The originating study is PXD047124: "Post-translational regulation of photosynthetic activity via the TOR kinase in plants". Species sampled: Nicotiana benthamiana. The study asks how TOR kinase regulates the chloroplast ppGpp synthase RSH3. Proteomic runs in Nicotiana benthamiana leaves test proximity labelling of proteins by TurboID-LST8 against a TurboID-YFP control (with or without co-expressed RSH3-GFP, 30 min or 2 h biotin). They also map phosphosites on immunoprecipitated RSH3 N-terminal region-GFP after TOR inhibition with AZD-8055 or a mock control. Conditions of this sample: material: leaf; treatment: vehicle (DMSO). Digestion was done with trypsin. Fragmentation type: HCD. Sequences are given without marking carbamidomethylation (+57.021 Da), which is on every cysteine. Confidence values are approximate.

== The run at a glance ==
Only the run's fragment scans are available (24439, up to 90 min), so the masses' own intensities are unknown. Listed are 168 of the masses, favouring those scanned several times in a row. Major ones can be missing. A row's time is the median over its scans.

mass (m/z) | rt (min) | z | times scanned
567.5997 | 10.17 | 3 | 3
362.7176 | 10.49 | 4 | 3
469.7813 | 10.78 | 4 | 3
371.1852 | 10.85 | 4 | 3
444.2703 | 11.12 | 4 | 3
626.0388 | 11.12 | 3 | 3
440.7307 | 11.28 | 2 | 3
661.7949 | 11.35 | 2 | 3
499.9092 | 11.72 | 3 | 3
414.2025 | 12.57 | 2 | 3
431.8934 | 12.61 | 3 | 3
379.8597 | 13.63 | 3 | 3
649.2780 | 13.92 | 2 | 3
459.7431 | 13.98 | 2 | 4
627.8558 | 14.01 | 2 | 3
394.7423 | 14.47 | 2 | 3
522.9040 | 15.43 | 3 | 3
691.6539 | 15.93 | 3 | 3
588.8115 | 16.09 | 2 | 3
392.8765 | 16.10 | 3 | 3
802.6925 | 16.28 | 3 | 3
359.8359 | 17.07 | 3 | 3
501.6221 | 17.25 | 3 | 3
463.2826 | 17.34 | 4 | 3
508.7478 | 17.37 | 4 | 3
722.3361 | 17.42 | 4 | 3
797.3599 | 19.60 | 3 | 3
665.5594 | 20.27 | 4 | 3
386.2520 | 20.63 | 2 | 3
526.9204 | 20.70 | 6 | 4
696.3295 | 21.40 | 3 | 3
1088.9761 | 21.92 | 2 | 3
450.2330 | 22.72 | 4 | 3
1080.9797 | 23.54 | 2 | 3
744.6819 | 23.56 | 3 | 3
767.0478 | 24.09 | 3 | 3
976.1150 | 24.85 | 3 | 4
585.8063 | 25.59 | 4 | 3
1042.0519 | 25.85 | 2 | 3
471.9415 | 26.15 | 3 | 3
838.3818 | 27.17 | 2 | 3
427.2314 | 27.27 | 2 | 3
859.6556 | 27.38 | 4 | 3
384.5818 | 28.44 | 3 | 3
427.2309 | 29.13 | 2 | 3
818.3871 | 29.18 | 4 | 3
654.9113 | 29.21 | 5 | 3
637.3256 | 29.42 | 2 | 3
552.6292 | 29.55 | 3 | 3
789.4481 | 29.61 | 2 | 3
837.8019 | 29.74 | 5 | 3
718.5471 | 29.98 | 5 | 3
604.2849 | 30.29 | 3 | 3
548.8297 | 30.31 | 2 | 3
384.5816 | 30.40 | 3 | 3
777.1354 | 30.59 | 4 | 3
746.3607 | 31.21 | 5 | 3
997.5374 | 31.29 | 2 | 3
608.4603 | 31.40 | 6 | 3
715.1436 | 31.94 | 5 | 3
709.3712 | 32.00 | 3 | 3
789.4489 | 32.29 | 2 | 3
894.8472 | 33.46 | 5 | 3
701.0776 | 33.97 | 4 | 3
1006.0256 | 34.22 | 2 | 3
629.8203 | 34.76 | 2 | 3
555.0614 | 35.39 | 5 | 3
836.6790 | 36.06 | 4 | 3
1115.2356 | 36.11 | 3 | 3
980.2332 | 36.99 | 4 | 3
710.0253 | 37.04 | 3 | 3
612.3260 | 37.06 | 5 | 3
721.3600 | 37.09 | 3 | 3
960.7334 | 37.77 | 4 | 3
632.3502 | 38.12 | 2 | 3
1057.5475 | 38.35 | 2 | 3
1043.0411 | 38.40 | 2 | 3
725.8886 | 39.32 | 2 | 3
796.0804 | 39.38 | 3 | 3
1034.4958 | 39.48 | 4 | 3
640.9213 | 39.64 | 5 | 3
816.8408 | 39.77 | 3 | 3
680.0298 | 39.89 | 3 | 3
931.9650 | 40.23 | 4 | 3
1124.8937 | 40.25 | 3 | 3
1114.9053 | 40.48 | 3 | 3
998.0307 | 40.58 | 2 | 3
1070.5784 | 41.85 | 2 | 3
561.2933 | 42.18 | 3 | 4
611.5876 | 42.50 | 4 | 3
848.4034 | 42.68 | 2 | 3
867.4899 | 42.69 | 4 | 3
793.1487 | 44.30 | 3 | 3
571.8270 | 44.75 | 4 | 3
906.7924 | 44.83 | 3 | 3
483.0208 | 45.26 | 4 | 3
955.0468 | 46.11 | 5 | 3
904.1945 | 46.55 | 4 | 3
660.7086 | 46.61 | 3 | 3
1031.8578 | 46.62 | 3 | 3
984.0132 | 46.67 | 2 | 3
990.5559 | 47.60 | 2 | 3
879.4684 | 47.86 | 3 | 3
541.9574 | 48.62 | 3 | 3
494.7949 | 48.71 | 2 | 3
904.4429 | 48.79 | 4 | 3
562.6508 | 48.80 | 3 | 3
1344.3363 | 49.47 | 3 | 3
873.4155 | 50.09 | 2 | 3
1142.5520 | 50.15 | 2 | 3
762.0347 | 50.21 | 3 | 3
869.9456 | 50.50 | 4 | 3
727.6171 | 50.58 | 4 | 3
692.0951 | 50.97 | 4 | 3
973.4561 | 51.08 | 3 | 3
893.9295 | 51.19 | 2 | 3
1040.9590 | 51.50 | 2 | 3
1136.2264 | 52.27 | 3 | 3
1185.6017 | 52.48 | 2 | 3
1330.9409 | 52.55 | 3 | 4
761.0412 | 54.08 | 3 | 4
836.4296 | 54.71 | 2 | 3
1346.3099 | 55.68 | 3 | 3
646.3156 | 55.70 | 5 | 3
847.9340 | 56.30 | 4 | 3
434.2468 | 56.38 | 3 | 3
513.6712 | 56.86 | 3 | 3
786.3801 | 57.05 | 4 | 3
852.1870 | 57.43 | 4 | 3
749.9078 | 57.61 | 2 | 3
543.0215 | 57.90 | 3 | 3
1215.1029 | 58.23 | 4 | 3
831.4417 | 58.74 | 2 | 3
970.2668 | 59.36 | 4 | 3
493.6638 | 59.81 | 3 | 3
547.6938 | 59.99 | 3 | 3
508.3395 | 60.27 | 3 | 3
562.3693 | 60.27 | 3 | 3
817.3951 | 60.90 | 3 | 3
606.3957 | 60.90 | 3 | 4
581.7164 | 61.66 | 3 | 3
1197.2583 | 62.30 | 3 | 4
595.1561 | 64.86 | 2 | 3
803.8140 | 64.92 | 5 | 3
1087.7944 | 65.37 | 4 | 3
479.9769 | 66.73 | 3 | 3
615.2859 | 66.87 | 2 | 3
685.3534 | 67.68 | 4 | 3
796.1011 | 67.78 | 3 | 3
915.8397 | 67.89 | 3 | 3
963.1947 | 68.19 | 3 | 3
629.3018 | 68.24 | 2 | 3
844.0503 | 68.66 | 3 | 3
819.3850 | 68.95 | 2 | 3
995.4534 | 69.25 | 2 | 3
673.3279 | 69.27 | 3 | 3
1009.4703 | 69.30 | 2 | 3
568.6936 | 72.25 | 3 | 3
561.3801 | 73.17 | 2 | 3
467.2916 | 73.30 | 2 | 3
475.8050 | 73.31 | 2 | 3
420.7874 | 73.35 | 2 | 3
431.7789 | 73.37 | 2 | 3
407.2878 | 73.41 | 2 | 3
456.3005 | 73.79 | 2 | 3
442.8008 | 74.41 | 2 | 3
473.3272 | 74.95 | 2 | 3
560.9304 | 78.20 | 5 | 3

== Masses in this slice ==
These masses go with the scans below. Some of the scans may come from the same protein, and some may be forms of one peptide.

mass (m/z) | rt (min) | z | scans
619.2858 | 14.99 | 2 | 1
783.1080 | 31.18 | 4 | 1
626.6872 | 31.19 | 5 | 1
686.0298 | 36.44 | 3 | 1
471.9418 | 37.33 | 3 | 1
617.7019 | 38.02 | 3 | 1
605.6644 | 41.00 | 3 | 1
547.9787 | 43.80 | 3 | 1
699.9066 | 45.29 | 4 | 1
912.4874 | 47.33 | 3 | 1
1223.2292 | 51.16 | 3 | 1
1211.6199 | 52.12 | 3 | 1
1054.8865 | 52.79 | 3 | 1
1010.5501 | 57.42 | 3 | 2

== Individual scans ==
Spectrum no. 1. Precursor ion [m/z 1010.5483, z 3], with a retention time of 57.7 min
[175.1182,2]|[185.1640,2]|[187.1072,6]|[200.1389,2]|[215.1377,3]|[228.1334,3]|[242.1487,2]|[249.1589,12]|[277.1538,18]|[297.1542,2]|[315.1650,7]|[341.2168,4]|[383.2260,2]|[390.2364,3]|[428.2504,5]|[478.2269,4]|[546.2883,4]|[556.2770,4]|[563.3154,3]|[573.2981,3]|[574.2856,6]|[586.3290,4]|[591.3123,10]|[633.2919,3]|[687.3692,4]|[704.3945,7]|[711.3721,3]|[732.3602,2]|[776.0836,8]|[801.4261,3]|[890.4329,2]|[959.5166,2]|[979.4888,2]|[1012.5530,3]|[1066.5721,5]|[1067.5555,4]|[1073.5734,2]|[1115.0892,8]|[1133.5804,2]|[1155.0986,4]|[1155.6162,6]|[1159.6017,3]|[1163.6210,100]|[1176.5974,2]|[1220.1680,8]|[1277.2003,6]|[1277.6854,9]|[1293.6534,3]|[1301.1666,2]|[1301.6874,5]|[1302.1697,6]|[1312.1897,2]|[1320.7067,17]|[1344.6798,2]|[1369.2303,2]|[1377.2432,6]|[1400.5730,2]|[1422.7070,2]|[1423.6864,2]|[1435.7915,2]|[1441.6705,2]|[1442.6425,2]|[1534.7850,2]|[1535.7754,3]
Matches:
  IYISNLPPDVTIEELRELFGSIGQVAR | probable
From: Transcription initiation factor TFIID subunit 15b (LOC104237606, A0A1U7XGT1, Nicotiana sylvestris)
Peak annotations: 175.1182 (y1) | 200.1389 (int. NL-CO) | 215.1377 (int. TI) | 228.1334 (int. NL) | 249.1589 (a2) | 277.1538 (b2) | 297.1542 (int. ISN-H2O) | 315.1650 (int. ISN) | 390.2364 (b3) | 428.2504 (int. ISNL) | 478.2269 (int. YISN) | 563.3154 (a5) | 573.2981 (b5-H2O) | 574.2856 (b5-NH3) | 591.3123 (b5) | 687.3692 (b6-NH3) | 704.3945 (b6) | 959.5166 (y17++) | 1066.5721 (y19++) | 1115.0892 (y20++) | 1155.0986 (y21-NH3++) | 1159.6017 (y11-NH3) | 1163.6210 (y21++) | 1220.1680 (y22++) | 1277.2003 (y23++) | 1312.1897 (y24-NH3++) | 1320.7067 (y24++) | 1377.2432 (y25++)

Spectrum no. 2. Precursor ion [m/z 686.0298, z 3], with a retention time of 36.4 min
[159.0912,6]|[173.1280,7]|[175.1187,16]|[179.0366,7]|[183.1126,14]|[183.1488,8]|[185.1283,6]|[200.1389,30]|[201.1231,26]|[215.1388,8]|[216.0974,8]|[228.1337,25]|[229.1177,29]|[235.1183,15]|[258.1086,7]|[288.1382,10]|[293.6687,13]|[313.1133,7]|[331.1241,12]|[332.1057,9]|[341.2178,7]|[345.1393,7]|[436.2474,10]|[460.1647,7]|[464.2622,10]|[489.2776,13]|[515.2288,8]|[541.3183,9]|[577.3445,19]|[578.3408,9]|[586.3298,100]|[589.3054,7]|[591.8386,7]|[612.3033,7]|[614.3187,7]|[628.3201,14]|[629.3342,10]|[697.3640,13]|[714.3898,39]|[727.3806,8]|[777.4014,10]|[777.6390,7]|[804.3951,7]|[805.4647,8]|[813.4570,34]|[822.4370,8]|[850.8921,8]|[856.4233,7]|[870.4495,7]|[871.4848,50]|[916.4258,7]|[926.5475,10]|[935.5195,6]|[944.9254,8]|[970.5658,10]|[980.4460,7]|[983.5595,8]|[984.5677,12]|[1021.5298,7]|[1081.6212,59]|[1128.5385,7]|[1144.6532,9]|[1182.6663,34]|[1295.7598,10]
Matches:
  IDSGAESTITPLPHMFVIK | probable
From: Succinate dehydrogenase [ubiquinone] iron-sulfur subunit, mitochondrial (LOC104246486, A0A1U7YF66, Nicotiana sylvestris)
Peak annotations: 201.1231 (a2) | 216.0974 (int. SGA) | 229.1177 (b2) | 258.1086 (int. GAE) | 331.1241 (int. DSGA) | 345.1393 (int. SGAE) | 436.2474 (y7++) | 541.3183 (y9++) | 591.8386 (y10++) | 871.4848 (y7) | 984.5677 (y8) | 1081.6212 (y9) | 1182.6663 (y10) | 1295.7598 (y11)

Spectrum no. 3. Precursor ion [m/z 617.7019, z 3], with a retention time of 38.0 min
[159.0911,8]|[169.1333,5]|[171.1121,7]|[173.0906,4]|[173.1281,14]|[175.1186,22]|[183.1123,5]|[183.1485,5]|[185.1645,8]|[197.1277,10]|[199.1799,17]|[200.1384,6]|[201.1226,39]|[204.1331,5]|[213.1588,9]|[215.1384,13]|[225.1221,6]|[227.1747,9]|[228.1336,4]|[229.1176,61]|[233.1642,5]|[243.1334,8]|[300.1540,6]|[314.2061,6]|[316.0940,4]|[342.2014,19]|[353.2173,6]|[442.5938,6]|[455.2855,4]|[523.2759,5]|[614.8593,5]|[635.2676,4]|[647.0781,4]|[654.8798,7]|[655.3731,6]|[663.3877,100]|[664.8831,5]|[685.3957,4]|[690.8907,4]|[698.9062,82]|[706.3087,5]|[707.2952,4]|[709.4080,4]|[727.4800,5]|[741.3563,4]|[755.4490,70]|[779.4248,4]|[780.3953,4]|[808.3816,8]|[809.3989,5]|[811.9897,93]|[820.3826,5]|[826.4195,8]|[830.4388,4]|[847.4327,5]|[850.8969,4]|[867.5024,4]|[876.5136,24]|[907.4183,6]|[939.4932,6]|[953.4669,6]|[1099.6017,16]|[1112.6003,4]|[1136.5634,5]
Matches:
  VELLAPVMRDQVVLIR | confident
From: aspartate--tRNA ligase (LOC104238567, A0A1U7XK50, Nicotiana sylvestris)
Peak annotations: 169.1333 (int. PV-CO) | 175.1186 (y1) | 185.1645 (int. VL-CO) | 197.1277 (int. PV) | 199.1799 (int. LL-CO) | 200.1384 (int. QV-CO) | 201.1226 (a2) | 213.1588 (int. VL) | 215.1384 (int. EL-CO) | 225.1221 (int. EL-H2O) | 227.1747 (int. LL) | 228.1336 (int. QV) | 229.1176 (b2) | 243.1334 (int. EL) | 314.2061 (a3) | 342.2014 (b3) | 455.2855 (b4) | 614.8593 (y10++) | 654.8798 (y11-NH3++) | 663.3877 (y11++) | 698.9062 (y12++) | 727.4800 (y6) | 755.4490 (y13++) | 811.9897 (y14++) | 867.5024 (y15-H2O++) | 876.5136 (y15++)

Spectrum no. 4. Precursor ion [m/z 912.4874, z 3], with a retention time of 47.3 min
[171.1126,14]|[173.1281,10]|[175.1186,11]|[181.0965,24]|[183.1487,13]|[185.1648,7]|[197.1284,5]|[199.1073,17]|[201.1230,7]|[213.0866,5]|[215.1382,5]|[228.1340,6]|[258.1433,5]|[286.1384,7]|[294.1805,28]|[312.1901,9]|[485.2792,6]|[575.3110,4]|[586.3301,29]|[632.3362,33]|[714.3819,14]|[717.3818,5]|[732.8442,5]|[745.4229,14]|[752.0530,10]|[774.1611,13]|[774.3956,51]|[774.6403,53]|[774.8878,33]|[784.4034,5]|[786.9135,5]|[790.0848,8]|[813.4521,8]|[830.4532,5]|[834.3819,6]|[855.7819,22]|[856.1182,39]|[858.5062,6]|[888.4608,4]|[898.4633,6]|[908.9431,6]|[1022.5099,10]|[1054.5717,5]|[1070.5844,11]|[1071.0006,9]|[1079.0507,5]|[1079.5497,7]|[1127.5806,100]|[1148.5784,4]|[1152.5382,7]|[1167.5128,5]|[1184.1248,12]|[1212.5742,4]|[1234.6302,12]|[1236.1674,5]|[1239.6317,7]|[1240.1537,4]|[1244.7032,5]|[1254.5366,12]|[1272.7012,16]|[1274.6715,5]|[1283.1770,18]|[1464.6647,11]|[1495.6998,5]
Matches:
  AVPTLPINIEDAARSEVEIEQALEK | probable
From: aspartate--tRNA ligase (LOC104238567, A0A1U7XK50, Nicotiana sylvestris)
Peak annotations: 171.1126 (b2) | 258.1433 (y2-H2O) | 294.1805 (int. PTL-H2O) | 312.1901 (int. PTL) | 717.3818 (y6) | 786.9135 (y14++) | 830.4532 (y7) | 855.7819 (y23+++) | 856.1182 (y23+++ M+1) | 908.9431 (y16++) | 1022.5099 (y18++) | 1079.0507 (y19++) | 1079.5497 (y19++ M+1) | 1127.5806 (y20++) | 1184.1248 (y21++) | 1234.6302 (y22++) | 1274.6715 (y11) | 1283.1770 (y23++)

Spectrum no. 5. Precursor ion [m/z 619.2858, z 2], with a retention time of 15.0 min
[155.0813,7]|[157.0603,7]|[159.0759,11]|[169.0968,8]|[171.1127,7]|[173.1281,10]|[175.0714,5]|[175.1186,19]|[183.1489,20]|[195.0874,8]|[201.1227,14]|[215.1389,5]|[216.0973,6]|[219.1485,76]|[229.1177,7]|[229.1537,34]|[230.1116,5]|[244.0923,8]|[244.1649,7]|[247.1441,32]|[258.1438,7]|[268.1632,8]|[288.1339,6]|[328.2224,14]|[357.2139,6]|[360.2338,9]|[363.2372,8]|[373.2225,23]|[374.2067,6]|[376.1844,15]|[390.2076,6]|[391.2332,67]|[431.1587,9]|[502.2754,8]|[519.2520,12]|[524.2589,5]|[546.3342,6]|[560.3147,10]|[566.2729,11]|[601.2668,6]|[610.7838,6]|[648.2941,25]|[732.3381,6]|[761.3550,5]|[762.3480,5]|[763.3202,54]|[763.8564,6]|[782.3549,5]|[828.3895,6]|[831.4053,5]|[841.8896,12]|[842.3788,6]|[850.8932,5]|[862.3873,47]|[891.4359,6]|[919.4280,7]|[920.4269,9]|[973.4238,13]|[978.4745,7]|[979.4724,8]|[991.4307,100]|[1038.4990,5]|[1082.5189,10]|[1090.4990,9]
Matches:
  FVEVDEEQSR | confident
From: Small ribosomal subunit protein bS1c (LOC104248747, A0A1U7YJQ4, Nicotiana sylvestris)
Peak annotations: 175.1186 (y1) | 201.1227 (int. VE-CO) | 216.0973 (int. QS) | 219.1485 (a2) | 229.1177 (int. VE) | 247.1441 (b2) | 376.1844 (b3) | 390.2076 (y3) | 519.2520 (y4) | 648.2941 (y5) | 763.3202 (y6) | 862.3873 (y7) | 973.4238 (y8-H2O) | 991.4307 (y8) | 1090.4990 (y9)

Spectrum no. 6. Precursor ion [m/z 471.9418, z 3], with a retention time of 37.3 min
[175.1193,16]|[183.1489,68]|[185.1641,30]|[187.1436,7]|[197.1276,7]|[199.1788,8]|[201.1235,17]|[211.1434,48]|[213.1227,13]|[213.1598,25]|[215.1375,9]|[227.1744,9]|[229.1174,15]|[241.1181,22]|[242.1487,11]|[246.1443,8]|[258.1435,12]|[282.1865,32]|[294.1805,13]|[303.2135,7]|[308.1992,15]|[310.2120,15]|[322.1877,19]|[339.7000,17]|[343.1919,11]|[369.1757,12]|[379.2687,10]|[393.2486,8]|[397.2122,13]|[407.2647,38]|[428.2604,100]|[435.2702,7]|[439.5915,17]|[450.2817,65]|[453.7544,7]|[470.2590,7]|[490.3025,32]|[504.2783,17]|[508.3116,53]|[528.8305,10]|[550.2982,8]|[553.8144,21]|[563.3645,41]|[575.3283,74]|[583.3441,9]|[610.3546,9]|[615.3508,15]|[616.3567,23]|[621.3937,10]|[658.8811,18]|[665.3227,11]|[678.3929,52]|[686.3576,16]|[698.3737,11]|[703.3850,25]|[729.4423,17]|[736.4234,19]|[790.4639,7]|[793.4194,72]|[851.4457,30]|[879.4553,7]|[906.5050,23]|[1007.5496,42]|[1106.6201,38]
Matches:
  PPIVTLDDLFRK | confident
From: Uncharacterized protein LOC104222647 (LOC104222647, A0A1U7WC08, Nicotiana sylvestris)
Peak annotations: 183.1489 (int. PI-CO) | 185.1641 (int. IV-CO) | 187.1436 (int. TL-CO) | 197.1276 (int. TL-H2O) | 201.1235 (int. VT) | 211.1434 (int. PI) | 213.1598 (int. IV) | 215.1375 (int. TL) | 229.1174 (int. LD) | 282.1865 (y4++) | 303.2135 (y2) | 308.1992 (b3) | 310.2120 (int. PIV) | 339.7000 (y5++) | 379.2687 (a4) | 397.2122 (y6++) | 407.2647 (b4) | 439.5915 (y11+++) | 450.2817 (y3) | 453.7544 (y7++) | 490.3025 (b5-H2O) | 504.2783 (y8++) | 508.3116 (b5) | 553.8144 (y9++) | 563.3645 (y4) | 610.3546 (y10++) | 621.3937 (b6) | 658.8811 (y11++) | 678.3929 (y5) | 736.4234 (b7) | 793.4194 (y6) | 851.4457 (b8) | 906.5050 (y7) | 1007.5496 (y8) | 1106.6201 (y9)

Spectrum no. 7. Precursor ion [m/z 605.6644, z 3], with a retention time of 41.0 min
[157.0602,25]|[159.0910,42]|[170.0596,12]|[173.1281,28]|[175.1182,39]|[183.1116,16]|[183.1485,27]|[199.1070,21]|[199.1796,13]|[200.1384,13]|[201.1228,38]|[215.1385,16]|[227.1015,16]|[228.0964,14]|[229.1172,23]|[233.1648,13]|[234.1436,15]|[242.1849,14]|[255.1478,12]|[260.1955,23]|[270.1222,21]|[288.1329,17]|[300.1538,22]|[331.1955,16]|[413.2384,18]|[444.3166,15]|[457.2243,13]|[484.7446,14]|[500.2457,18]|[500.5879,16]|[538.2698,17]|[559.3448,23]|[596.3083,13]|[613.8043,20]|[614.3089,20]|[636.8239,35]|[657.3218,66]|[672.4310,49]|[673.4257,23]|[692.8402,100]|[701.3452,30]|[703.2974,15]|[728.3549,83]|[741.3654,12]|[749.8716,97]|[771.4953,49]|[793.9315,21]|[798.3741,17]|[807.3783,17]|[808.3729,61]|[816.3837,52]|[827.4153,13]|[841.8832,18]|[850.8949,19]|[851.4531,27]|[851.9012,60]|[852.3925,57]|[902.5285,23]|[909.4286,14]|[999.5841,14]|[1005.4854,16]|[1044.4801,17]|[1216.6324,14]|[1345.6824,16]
Matches:
  IDLKECGPMVLDALIK | confident
From: Succinate dehydrogenase [ubiquinone] iron-sulfur subunit, mitochondrial (LOC104246486, A0A1U7YF66, Nicotiana sylvestris)
Peak annotations: 201.1228 (a2) | 229.1172 (b2) | 242.1849 (y2-H2O) | 260.1955 (y2) | 300.1538 (int. LDA) | 413.2384 (int. LDAL) | 444.3166 (y4) | 457.2243 (b8++) | 559.3448 (y5) | 672.4310 (y6) | 741.3654 (b6-H2O) | 771.4953 (y7) | 793.9315 (y14++) | 798.3741 (b7-H2O) | 816.3837 (b7) | 851.4531 (y15++) | 902.5285 (y8) | 999.5841 (y9) | 1044.4801 (b9) | 1216.6324 (y11) | 1345.6824 (y12)

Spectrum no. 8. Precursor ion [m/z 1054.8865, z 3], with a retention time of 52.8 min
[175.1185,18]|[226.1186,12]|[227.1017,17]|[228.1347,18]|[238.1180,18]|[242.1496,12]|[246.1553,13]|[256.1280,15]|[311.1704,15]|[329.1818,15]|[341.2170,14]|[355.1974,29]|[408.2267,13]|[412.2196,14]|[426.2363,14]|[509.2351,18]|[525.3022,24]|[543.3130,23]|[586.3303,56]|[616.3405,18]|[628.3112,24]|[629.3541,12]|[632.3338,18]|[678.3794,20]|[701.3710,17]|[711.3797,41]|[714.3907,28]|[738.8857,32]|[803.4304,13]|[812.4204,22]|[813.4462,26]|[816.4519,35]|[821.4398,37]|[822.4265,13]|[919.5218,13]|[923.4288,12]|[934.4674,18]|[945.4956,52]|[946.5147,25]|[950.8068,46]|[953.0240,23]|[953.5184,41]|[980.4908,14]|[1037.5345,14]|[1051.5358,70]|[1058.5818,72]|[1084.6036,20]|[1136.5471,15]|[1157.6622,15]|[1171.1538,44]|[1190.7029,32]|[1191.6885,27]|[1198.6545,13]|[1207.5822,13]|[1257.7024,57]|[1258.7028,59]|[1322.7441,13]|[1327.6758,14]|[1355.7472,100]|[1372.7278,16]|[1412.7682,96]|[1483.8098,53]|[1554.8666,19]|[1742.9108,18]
Matches:
  IAGSITPGDPAAPASLGMAAGPTVLETVQELAR selected as M+1 | confident
From: Monothiol glutaredoxin-S17 (LOC104221121, A0A1U7VZM4, Nicotiana sylvestris)
Peak annotations: 175.1185 (y1) | 226.1186 (int. AGP) | 228.1347 (int. VQ) | 238.1180 (int. TPG-H2O) | 242.1496 (b3) | 246.1553 (y2) | 256.1280 (int. TPG) | 311.1704 (b4-H2O) | 329.1818 (b4) | 355.1974 (int. GPTV) | 408.2267 (int. PAAPA) | 426.2363 (int. PASLG) | 509.2351 (int. PGDPAA) | 525.3022 (b6-H2O) | 543.3130 (b6) | 616.3405 (y5) | 678.3794 (y12++) | 812.4204 (b9) | 816.4519 (y7) | 945.4956 (y8) | 980.4908 (b11) | 1051.5358 (b12) | 1058.5818 (y9) | 1157.6622 (y10) | 1258.7028 (y11) | 1355.7472 (y12) | 1412.7682 (y13) | 1483.8098 (y14) | 1554.8666 (y15) | 1742.9108 (y17)

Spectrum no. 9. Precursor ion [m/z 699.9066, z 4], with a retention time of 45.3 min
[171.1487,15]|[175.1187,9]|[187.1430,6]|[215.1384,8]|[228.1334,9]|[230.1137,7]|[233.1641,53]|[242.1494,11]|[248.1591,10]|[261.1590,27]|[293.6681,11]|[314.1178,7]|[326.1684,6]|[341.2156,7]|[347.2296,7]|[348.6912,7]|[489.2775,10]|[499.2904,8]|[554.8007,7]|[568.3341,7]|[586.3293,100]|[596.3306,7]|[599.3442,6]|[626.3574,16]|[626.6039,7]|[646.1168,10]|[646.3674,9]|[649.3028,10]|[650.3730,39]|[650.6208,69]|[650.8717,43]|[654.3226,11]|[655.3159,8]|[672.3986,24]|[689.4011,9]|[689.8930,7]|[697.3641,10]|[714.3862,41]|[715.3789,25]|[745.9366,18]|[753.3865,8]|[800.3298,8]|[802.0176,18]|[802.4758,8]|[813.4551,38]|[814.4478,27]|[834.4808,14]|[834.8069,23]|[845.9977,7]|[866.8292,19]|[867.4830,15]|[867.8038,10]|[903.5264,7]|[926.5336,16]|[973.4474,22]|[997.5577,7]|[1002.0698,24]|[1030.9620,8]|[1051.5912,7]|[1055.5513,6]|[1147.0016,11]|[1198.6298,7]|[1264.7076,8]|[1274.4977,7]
Matches:
  VVPPSSKVPTNSLLIENFLRPFTLK | probable
From: Uncharacterized protein LOC104222647 (LOC104222647, A0A1U7WC08, Nicotiana sylvestris)
Peak annotations: 171.1487 (a2) | 341.2156 (y8+++) | 568.3341 (y9++) | 650.3730 (y23++++) | 650.6208 (y23++++ M+1) | 650.8717 (y23++++ M+2) | 689.4011 (y11++) | 745.9366 (y12++) | 802.4758 (y13++) | 834.4808 (y22+++) | 845.9977 (y14++) | 866.8292 (y23+++) | 1002.0698 (y17++) | 1051.5912 (y18++) | 1264.7076 (y10)

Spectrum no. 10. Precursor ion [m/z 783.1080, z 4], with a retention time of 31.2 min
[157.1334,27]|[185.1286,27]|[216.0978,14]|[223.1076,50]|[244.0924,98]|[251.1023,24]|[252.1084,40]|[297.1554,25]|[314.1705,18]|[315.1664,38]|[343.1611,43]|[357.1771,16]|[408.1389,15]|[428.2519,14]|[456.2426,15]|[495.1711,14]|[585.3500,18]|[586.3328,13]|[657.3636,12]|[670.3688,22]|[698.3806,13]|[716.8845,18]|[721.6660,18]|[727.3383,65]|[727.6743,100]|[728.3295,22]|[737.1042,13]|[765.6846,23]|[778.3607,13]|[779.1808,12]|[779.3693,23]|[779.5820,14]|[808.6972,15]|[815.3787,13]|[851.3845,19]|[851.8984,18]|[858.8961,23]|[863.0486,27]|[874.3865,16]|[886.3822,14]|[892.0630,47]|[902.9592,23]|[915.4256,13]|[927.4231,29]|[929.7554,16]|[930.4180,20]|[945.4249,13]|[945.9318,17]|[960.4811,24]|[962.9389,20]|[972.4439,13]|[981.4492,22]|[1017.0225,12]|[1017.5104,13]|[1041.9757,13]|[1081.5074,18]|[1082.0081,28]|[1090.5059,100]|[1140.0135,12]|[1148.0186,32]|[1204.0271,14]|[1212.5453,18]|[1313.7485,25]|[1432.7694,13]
Matches:
  GDAVLSYEDPSAAHSAGGFFNNHDFRGYK | probable
From: Transcription initiation factor TFIID subunit 15b (LOC104237606, A0A1U7XGT1, Nicotiana sylvestris)
Peak annotations: 216.0978 (a3) | 223.1076 (int. SY-CO) | 244.0924 (b3) | 251.1023 (int. SY) | 252.1084 (int. NH) | 315.1664 (a4) | 343.1611 (b4) | 408.1389 (int. YED) | 428.2519 (a5) | 456.2426 (b5) | 495.1711 (int. SYED) | 670.3688 (y5) | 727.3383 (y20+++) | 727.6743 (y20+++ M+1) | 765.6846 (y21+++) | 808.6972 (y22+++) | 815.3787 (y14++) | 858.8961 (y15++) | 863.0486 (y23+++) | 892.0630 (y24+++) | 927.4231 (y16++) | 929.7554 (y25+++) | 962.9389 (y17++) | 981.4492 (b20-H2O++) | 1041.9757 (y19++) | 1081.5074 (y20-H2O++) | 1082.0081 (y20-H2O++ M+1) | 1090.5059 (y20++) | 1148.0186 (y21++) | 1204.0271 (y22-NH3++) | 1212.5453 (y22++)

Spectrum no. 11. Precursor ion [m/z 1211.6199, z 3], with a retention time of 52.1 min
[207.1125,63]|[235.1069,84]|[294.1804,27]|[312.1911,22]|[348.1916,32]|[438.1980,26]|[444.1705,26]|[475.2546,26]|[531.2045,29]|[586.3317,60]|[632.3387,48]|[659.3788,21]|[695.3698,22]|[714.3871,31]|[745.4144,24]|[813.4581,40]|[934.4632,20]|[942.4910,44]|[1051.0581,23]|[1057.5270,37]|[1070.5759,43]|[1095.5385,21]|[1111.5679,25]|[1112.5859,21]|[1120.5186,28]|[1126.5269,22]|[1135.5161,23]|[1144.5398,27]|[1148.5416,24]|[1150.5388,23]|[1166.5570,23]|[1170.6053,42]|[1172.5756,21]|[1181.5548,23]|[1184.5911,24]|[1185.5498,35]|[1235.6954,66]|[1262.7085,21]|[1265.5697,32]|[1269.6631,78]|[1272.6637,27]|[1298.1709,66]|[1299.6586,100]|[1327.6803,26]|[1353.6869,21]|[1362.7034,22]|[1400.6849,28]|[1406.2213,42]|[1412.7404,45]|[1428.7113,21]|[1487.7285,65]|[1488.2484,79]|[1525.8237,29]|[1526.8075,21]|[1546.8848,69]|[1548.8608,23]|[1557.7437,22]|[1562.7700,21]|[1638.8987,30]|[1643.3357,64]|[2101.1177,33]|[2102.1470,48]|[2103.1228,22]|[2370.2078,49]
Matches:
  AYLPTLYSEGPPGADPEHVLLIEIDEGRNPILGS | probable
From: D-glycerate 3-kinase, chloroplastic (LOC104239031, A0A1U7XQG9, Nicotiana sylvestris)
Peak annotations: 207.1125 (a2) | 235.1069 (b2) | 294.1804 (int. LPT-H2O) | 312.1911 (int. LPT) | 348.1916 (b3) | 438.1980 (int. PPGAD) | 475.2546 (int. YLPT) | 659.3788 (b6) | 813.4581 (y8) | 942.4910 (y9) | 1051.0581 (y19++) | 1057.5270 (y10) | 1095.5385 (b10) | 1170.6053 (y11) | 1269.6631 (y24++) | 1298.1709 (y25++) | 1299.6586 (y12) | 1353.6869 (y26-H2O++) | 1362.7034 (y26++) | 1406.2213 (y27++) | 1412.7404 (y13) | 1487.7285 (y28++) | 1525.8237 (y14) | 1638.8987 (y15) | 1643.3357 (y31++) | 2101.1177 (y19)

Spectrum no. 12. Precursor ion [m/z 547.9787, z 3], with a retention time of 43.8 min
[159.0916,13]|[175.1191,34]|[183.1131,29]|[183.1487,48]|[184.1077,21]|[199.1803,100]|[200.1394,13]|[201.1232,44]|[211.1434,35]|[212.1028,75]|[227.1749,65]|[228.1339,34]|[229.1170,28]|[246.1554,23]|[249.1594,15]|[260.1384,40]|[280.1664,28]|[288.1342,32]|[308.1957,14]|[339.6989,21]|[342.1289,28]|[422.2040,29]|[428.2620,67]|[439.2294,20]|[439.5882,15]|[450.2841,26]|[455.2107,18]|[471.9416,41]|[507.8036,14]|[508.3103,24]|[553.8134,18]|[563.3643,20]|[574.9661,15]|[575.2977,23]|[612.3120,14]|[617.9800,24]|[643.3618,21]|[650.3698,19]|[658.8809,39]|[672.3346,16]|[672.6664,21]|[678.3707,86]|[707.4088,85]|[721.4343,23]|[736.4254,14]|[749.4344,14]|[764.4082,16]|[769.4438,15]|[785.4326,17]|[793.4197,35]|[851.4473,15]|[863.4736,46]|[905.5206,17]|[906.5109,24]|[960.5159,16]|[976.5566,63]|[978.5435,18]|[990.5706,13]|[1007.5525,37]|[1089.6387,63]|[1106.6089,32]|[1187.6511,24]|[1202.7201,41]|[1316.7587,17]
Compared with scan 6, this peptide measures about 228.11 Da heavier. Shared peaks include that scan's y5++, y6, y7, y8, y9, y9++, y11++ and y11+++. Moved by the same mass: that scan's b5 to 736.4254 (b7 here).
Matches:
  LDPPIVTLDDLFRK | confident
From: Uncharacterized protein LOC104222647 (LOC104222647, A0A1U7WC08, Nicotiana sylvestris)
Peak annotations: 201.1232 (a2) | 229.1170 (b2) | 308.1957 (int. PPI) | 339.6989 (y5++) | 439.5882 (y11+++) | 450.2841 (y3) | 471.9416 (y12+++) | 508.3103 (int. PPIVT) | 553.8134 (y9++) | 563.3643 (y4) | 650.3698 (y11-NH3++) | 658.8809 (y11++) | 707.4088 (y12++) | 736.4254 (b7) | 793.4197 (y6) | 906.5109 (y7) | 1007.5525 (y8) | 1106.6089 (y9) | 1316.7587 (y11)

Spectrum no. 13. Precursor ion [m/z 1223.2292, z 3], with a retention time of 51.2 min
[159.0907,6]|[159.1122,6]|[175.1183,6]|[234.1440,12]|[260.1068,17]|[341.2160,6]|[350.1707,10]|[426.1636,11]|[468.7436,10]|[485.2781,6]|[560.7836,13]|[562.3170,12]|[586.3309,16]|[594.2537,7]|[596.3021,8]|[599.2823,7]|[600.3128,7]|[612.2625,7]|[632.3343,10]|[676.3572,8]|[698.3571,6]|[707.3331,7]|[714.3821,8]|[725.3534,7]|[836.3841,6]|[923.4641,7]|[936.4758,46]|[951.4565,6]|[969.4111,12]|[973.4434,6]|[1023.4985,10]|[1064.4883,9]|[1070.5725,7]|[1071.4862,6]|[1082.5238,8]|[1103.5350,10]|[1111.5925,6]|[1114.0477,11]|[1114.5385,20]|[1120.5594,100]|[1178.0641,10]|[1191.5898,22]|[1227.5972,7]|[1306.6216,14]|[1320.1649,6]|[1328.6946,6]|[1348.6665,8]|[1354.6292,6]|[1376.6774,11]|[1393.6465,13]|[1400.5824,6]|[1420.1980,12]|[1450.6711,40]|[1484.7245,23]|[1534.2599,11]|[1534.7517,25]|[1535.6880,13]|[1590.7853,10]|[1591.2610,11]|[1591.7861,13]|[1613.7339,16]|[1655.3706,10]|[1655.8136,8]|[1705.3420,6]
Matches:
  SVYFDLEDLGNTTGQWDLYGSDAPSPYNSLQSK | confident
From: Photosystem I reaction center subunit VI (psaH, Q40431, Nicotiana sylvestris)
Peak annotations: 159.0907 (Imm-W) | 159.1122 (a2) | 234.1440 (y2) | 350.1707 (b3) | 426.1636 (int. YFD) | 468.7436 (y8++) | 560.7836 (y10++) | 562.3170 (y5) | 594.2537 (b5-H2O) | 596.3021 (y11++) | 612.2625 (b5) | 676.3572 (y6) | 707.3331 (b6-H2O) | 725.3534 (b6) | 836.3841 (b7-H2O) | 936.4758 (y8) | 969.4111 (b8) | 1023.4985 (y9) | 1064.4883 (b9-H2O) | 1103.5350 (y10-NH3) | 1120.5594 (y10) | 1191.5898 (y11) | 1306.6216 (y12) | 1354.6292 (b12) | 1393.6465 (y13) | 1450.6711 (y14) | 1613.7339 (y15)

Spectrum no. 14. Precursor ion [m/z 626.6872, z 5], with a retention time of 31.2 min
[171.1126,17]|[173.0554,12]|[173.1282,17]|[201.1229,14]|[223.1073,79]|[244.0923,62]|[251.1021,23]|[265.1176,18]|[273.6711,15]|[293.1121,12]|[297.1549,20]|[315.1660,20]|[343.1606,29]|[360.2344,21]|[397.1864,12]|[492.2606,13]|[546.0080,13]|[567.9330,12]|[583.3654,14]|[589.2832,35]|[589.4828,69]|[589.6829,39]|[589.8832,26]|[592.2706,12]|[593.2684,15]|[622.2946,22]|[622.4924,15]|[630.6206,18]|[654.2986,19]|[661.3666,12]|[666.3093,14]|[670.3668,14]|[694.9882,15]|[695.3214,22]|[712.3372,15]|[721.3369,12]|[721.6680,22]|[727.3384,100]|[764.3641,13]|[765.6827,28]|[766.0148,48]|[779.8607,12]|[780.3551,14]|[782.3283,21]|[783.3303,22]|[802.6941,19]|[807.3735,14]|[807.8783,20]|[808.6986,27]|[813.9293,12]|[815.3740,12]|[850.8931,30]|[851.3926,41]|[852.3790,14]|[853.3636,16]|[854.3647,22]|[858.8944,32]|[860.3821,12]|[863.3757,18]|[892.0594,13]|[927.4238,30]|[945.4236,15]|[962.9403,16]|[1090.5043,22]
Same neutral mass as scan 10, at another charge and at about the same time. The peaks in common include that scan's y15++, y16++, y17++, y20++, y20+++, y21+++, y22+++ and y24+++.
Matches:
  GDAVLSYEDPSAAHSAGGFFNNHDFRGYK | confident
From: Transcription initiation factor TFIID subunit 15b (LOC104237606, A0A1U7XGT1, Nicotiana sylvestris)
Peak annotations: 173.0554 (b2) | 244.0923 (b3) | 315.1660 (a4) | 343.1606 (b4) | 670.3668 (y5) | 694.9882 (y19+++) | 695.3214 (y19+++ M+1) | 727.3384 (y20+++) | 765.6827 (y21+++) | 766.0148 (y21+++ M+1) | 779.8607 (y13++) | 808.6986 (y22+++) | 815.3740 (y14++) | 858.8944 (y15++) | 892.0594 (y24+++) | 927.4238 (y16++) | 962.9403 (y17++) | 1090.5043 (y20++)

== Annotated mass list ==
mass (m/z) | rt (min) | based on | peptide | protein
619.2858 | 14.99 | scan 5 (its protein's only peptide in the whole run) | FVEVDEEQSR | Small ribosomal subunit protein bS1c (A0A1U7YJQ4) (rests on one peptide)
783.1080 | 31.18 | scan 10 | GDAVLSYEDPSAAHSAGGFFNNHDFRGYK | Transcription initiation factor TFIID subunit 15b (A0A1U7XGT1)
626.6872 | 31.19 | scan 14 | GDAVLSYEDPSAAHSAGGFFNNHDFRGYK | Transcription initiation factor TFIID subunit 15b (A0A1U7XGT1)
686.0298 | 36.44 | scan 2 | IDSGAESTITPLPHMFVIK | Succinate dehydrogenase [ubiquinone] iron-sulfur subunit, mitochondrial (A0A1U7YF66)
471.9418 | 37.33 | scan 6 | PPIVTLDDLFRK | Uncharacterized protein LOC104222647 (A0A1U7WC08)
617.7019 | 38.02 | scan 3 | VELLAPVMRDQVVLIR | aspartate--tRNA ligase (A0A1U7XK50)
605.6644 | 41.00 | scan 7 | IDLKECGPMVLDALIK | Succinate dehydrogenase [ubiquinone] iron-sulfur subunit, mitochondrial (A0A1U7YF66)
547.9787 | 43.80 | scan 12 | LDPPIVTLDDLFRK | Uncharacterized protein LOC104222647 (A0A1U7WC08)
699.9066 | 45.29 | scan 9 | VVPPSSKVPTNSLLIENFLRPFTLK | Uncharacterized protein LOC104222647 (A0A1U7WC08)
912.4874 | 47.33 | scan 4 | AVPTLPINIEDAARSEVEIEQALEK | aspartate--tRNA ligase (A0A1U7XK50)
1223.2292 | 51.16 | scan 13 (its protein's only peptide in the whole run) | SVYFDLEDLGNTTGQWDLYGSDAPSPYNSLQSK | psaH (rests on one peptide)
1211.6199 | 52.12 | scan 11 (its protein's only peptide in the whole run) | AYLPTLYSEGPPGADPEHVLLIEIDEGRNPILGS | D-glycerate 3-kinase, chloroplastic (A0A1U7XQG9) (rests on one peptide)
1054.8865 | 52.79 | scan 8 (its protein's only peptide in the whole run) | IAGSITPGDPAAPASLGMAAGPTVLETVQELAR selected as M+1 | Monothiol glutaredoxin-S17 (A0A1U7VZM4) (rests on one peptide)
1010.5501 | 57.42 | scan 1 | IYISNLPPDVTIEELRELFGSIGQVAR | Transcription initiation factor TFIID subunit 15b (A0A1U7XGT1)

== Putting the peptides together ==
- Scans 1, 10 and 14: 2 peptides of Transcription initiation factor TFIID subunit 15b (LOC104237606, A0A1U7XGT1, Nicotiana sylvestris). These scans cover residues 323-349 and 376-404 of its 461 residues.
- Scans 2 and 7: 2 peptides of Succinate dehydrogenase [ubiquinone] iron-sulfur subunit, mitochondrial (LOC104246486, A0A1U7YF66, Nicotiana sylvestris). These scans cover residues 67-82 and 121-139 of its 275 residues.
- Scans 3 and 4: 2 peptides of aspartate--tRNA ligase (LOC104238567, A0A1U7XK50, Nicotiana sylvestris). These scans cover residues 78-93 and 180-204 of its 541 residues.
- Scans 6, 9 and 12: 3 peptides of Uncharacterized protein LOC104222647 (LOC104222647, A0A1U7WC08, Nicotiana sylvestris). These scans cover residues 620-644 and 766-779 of its 809 residues.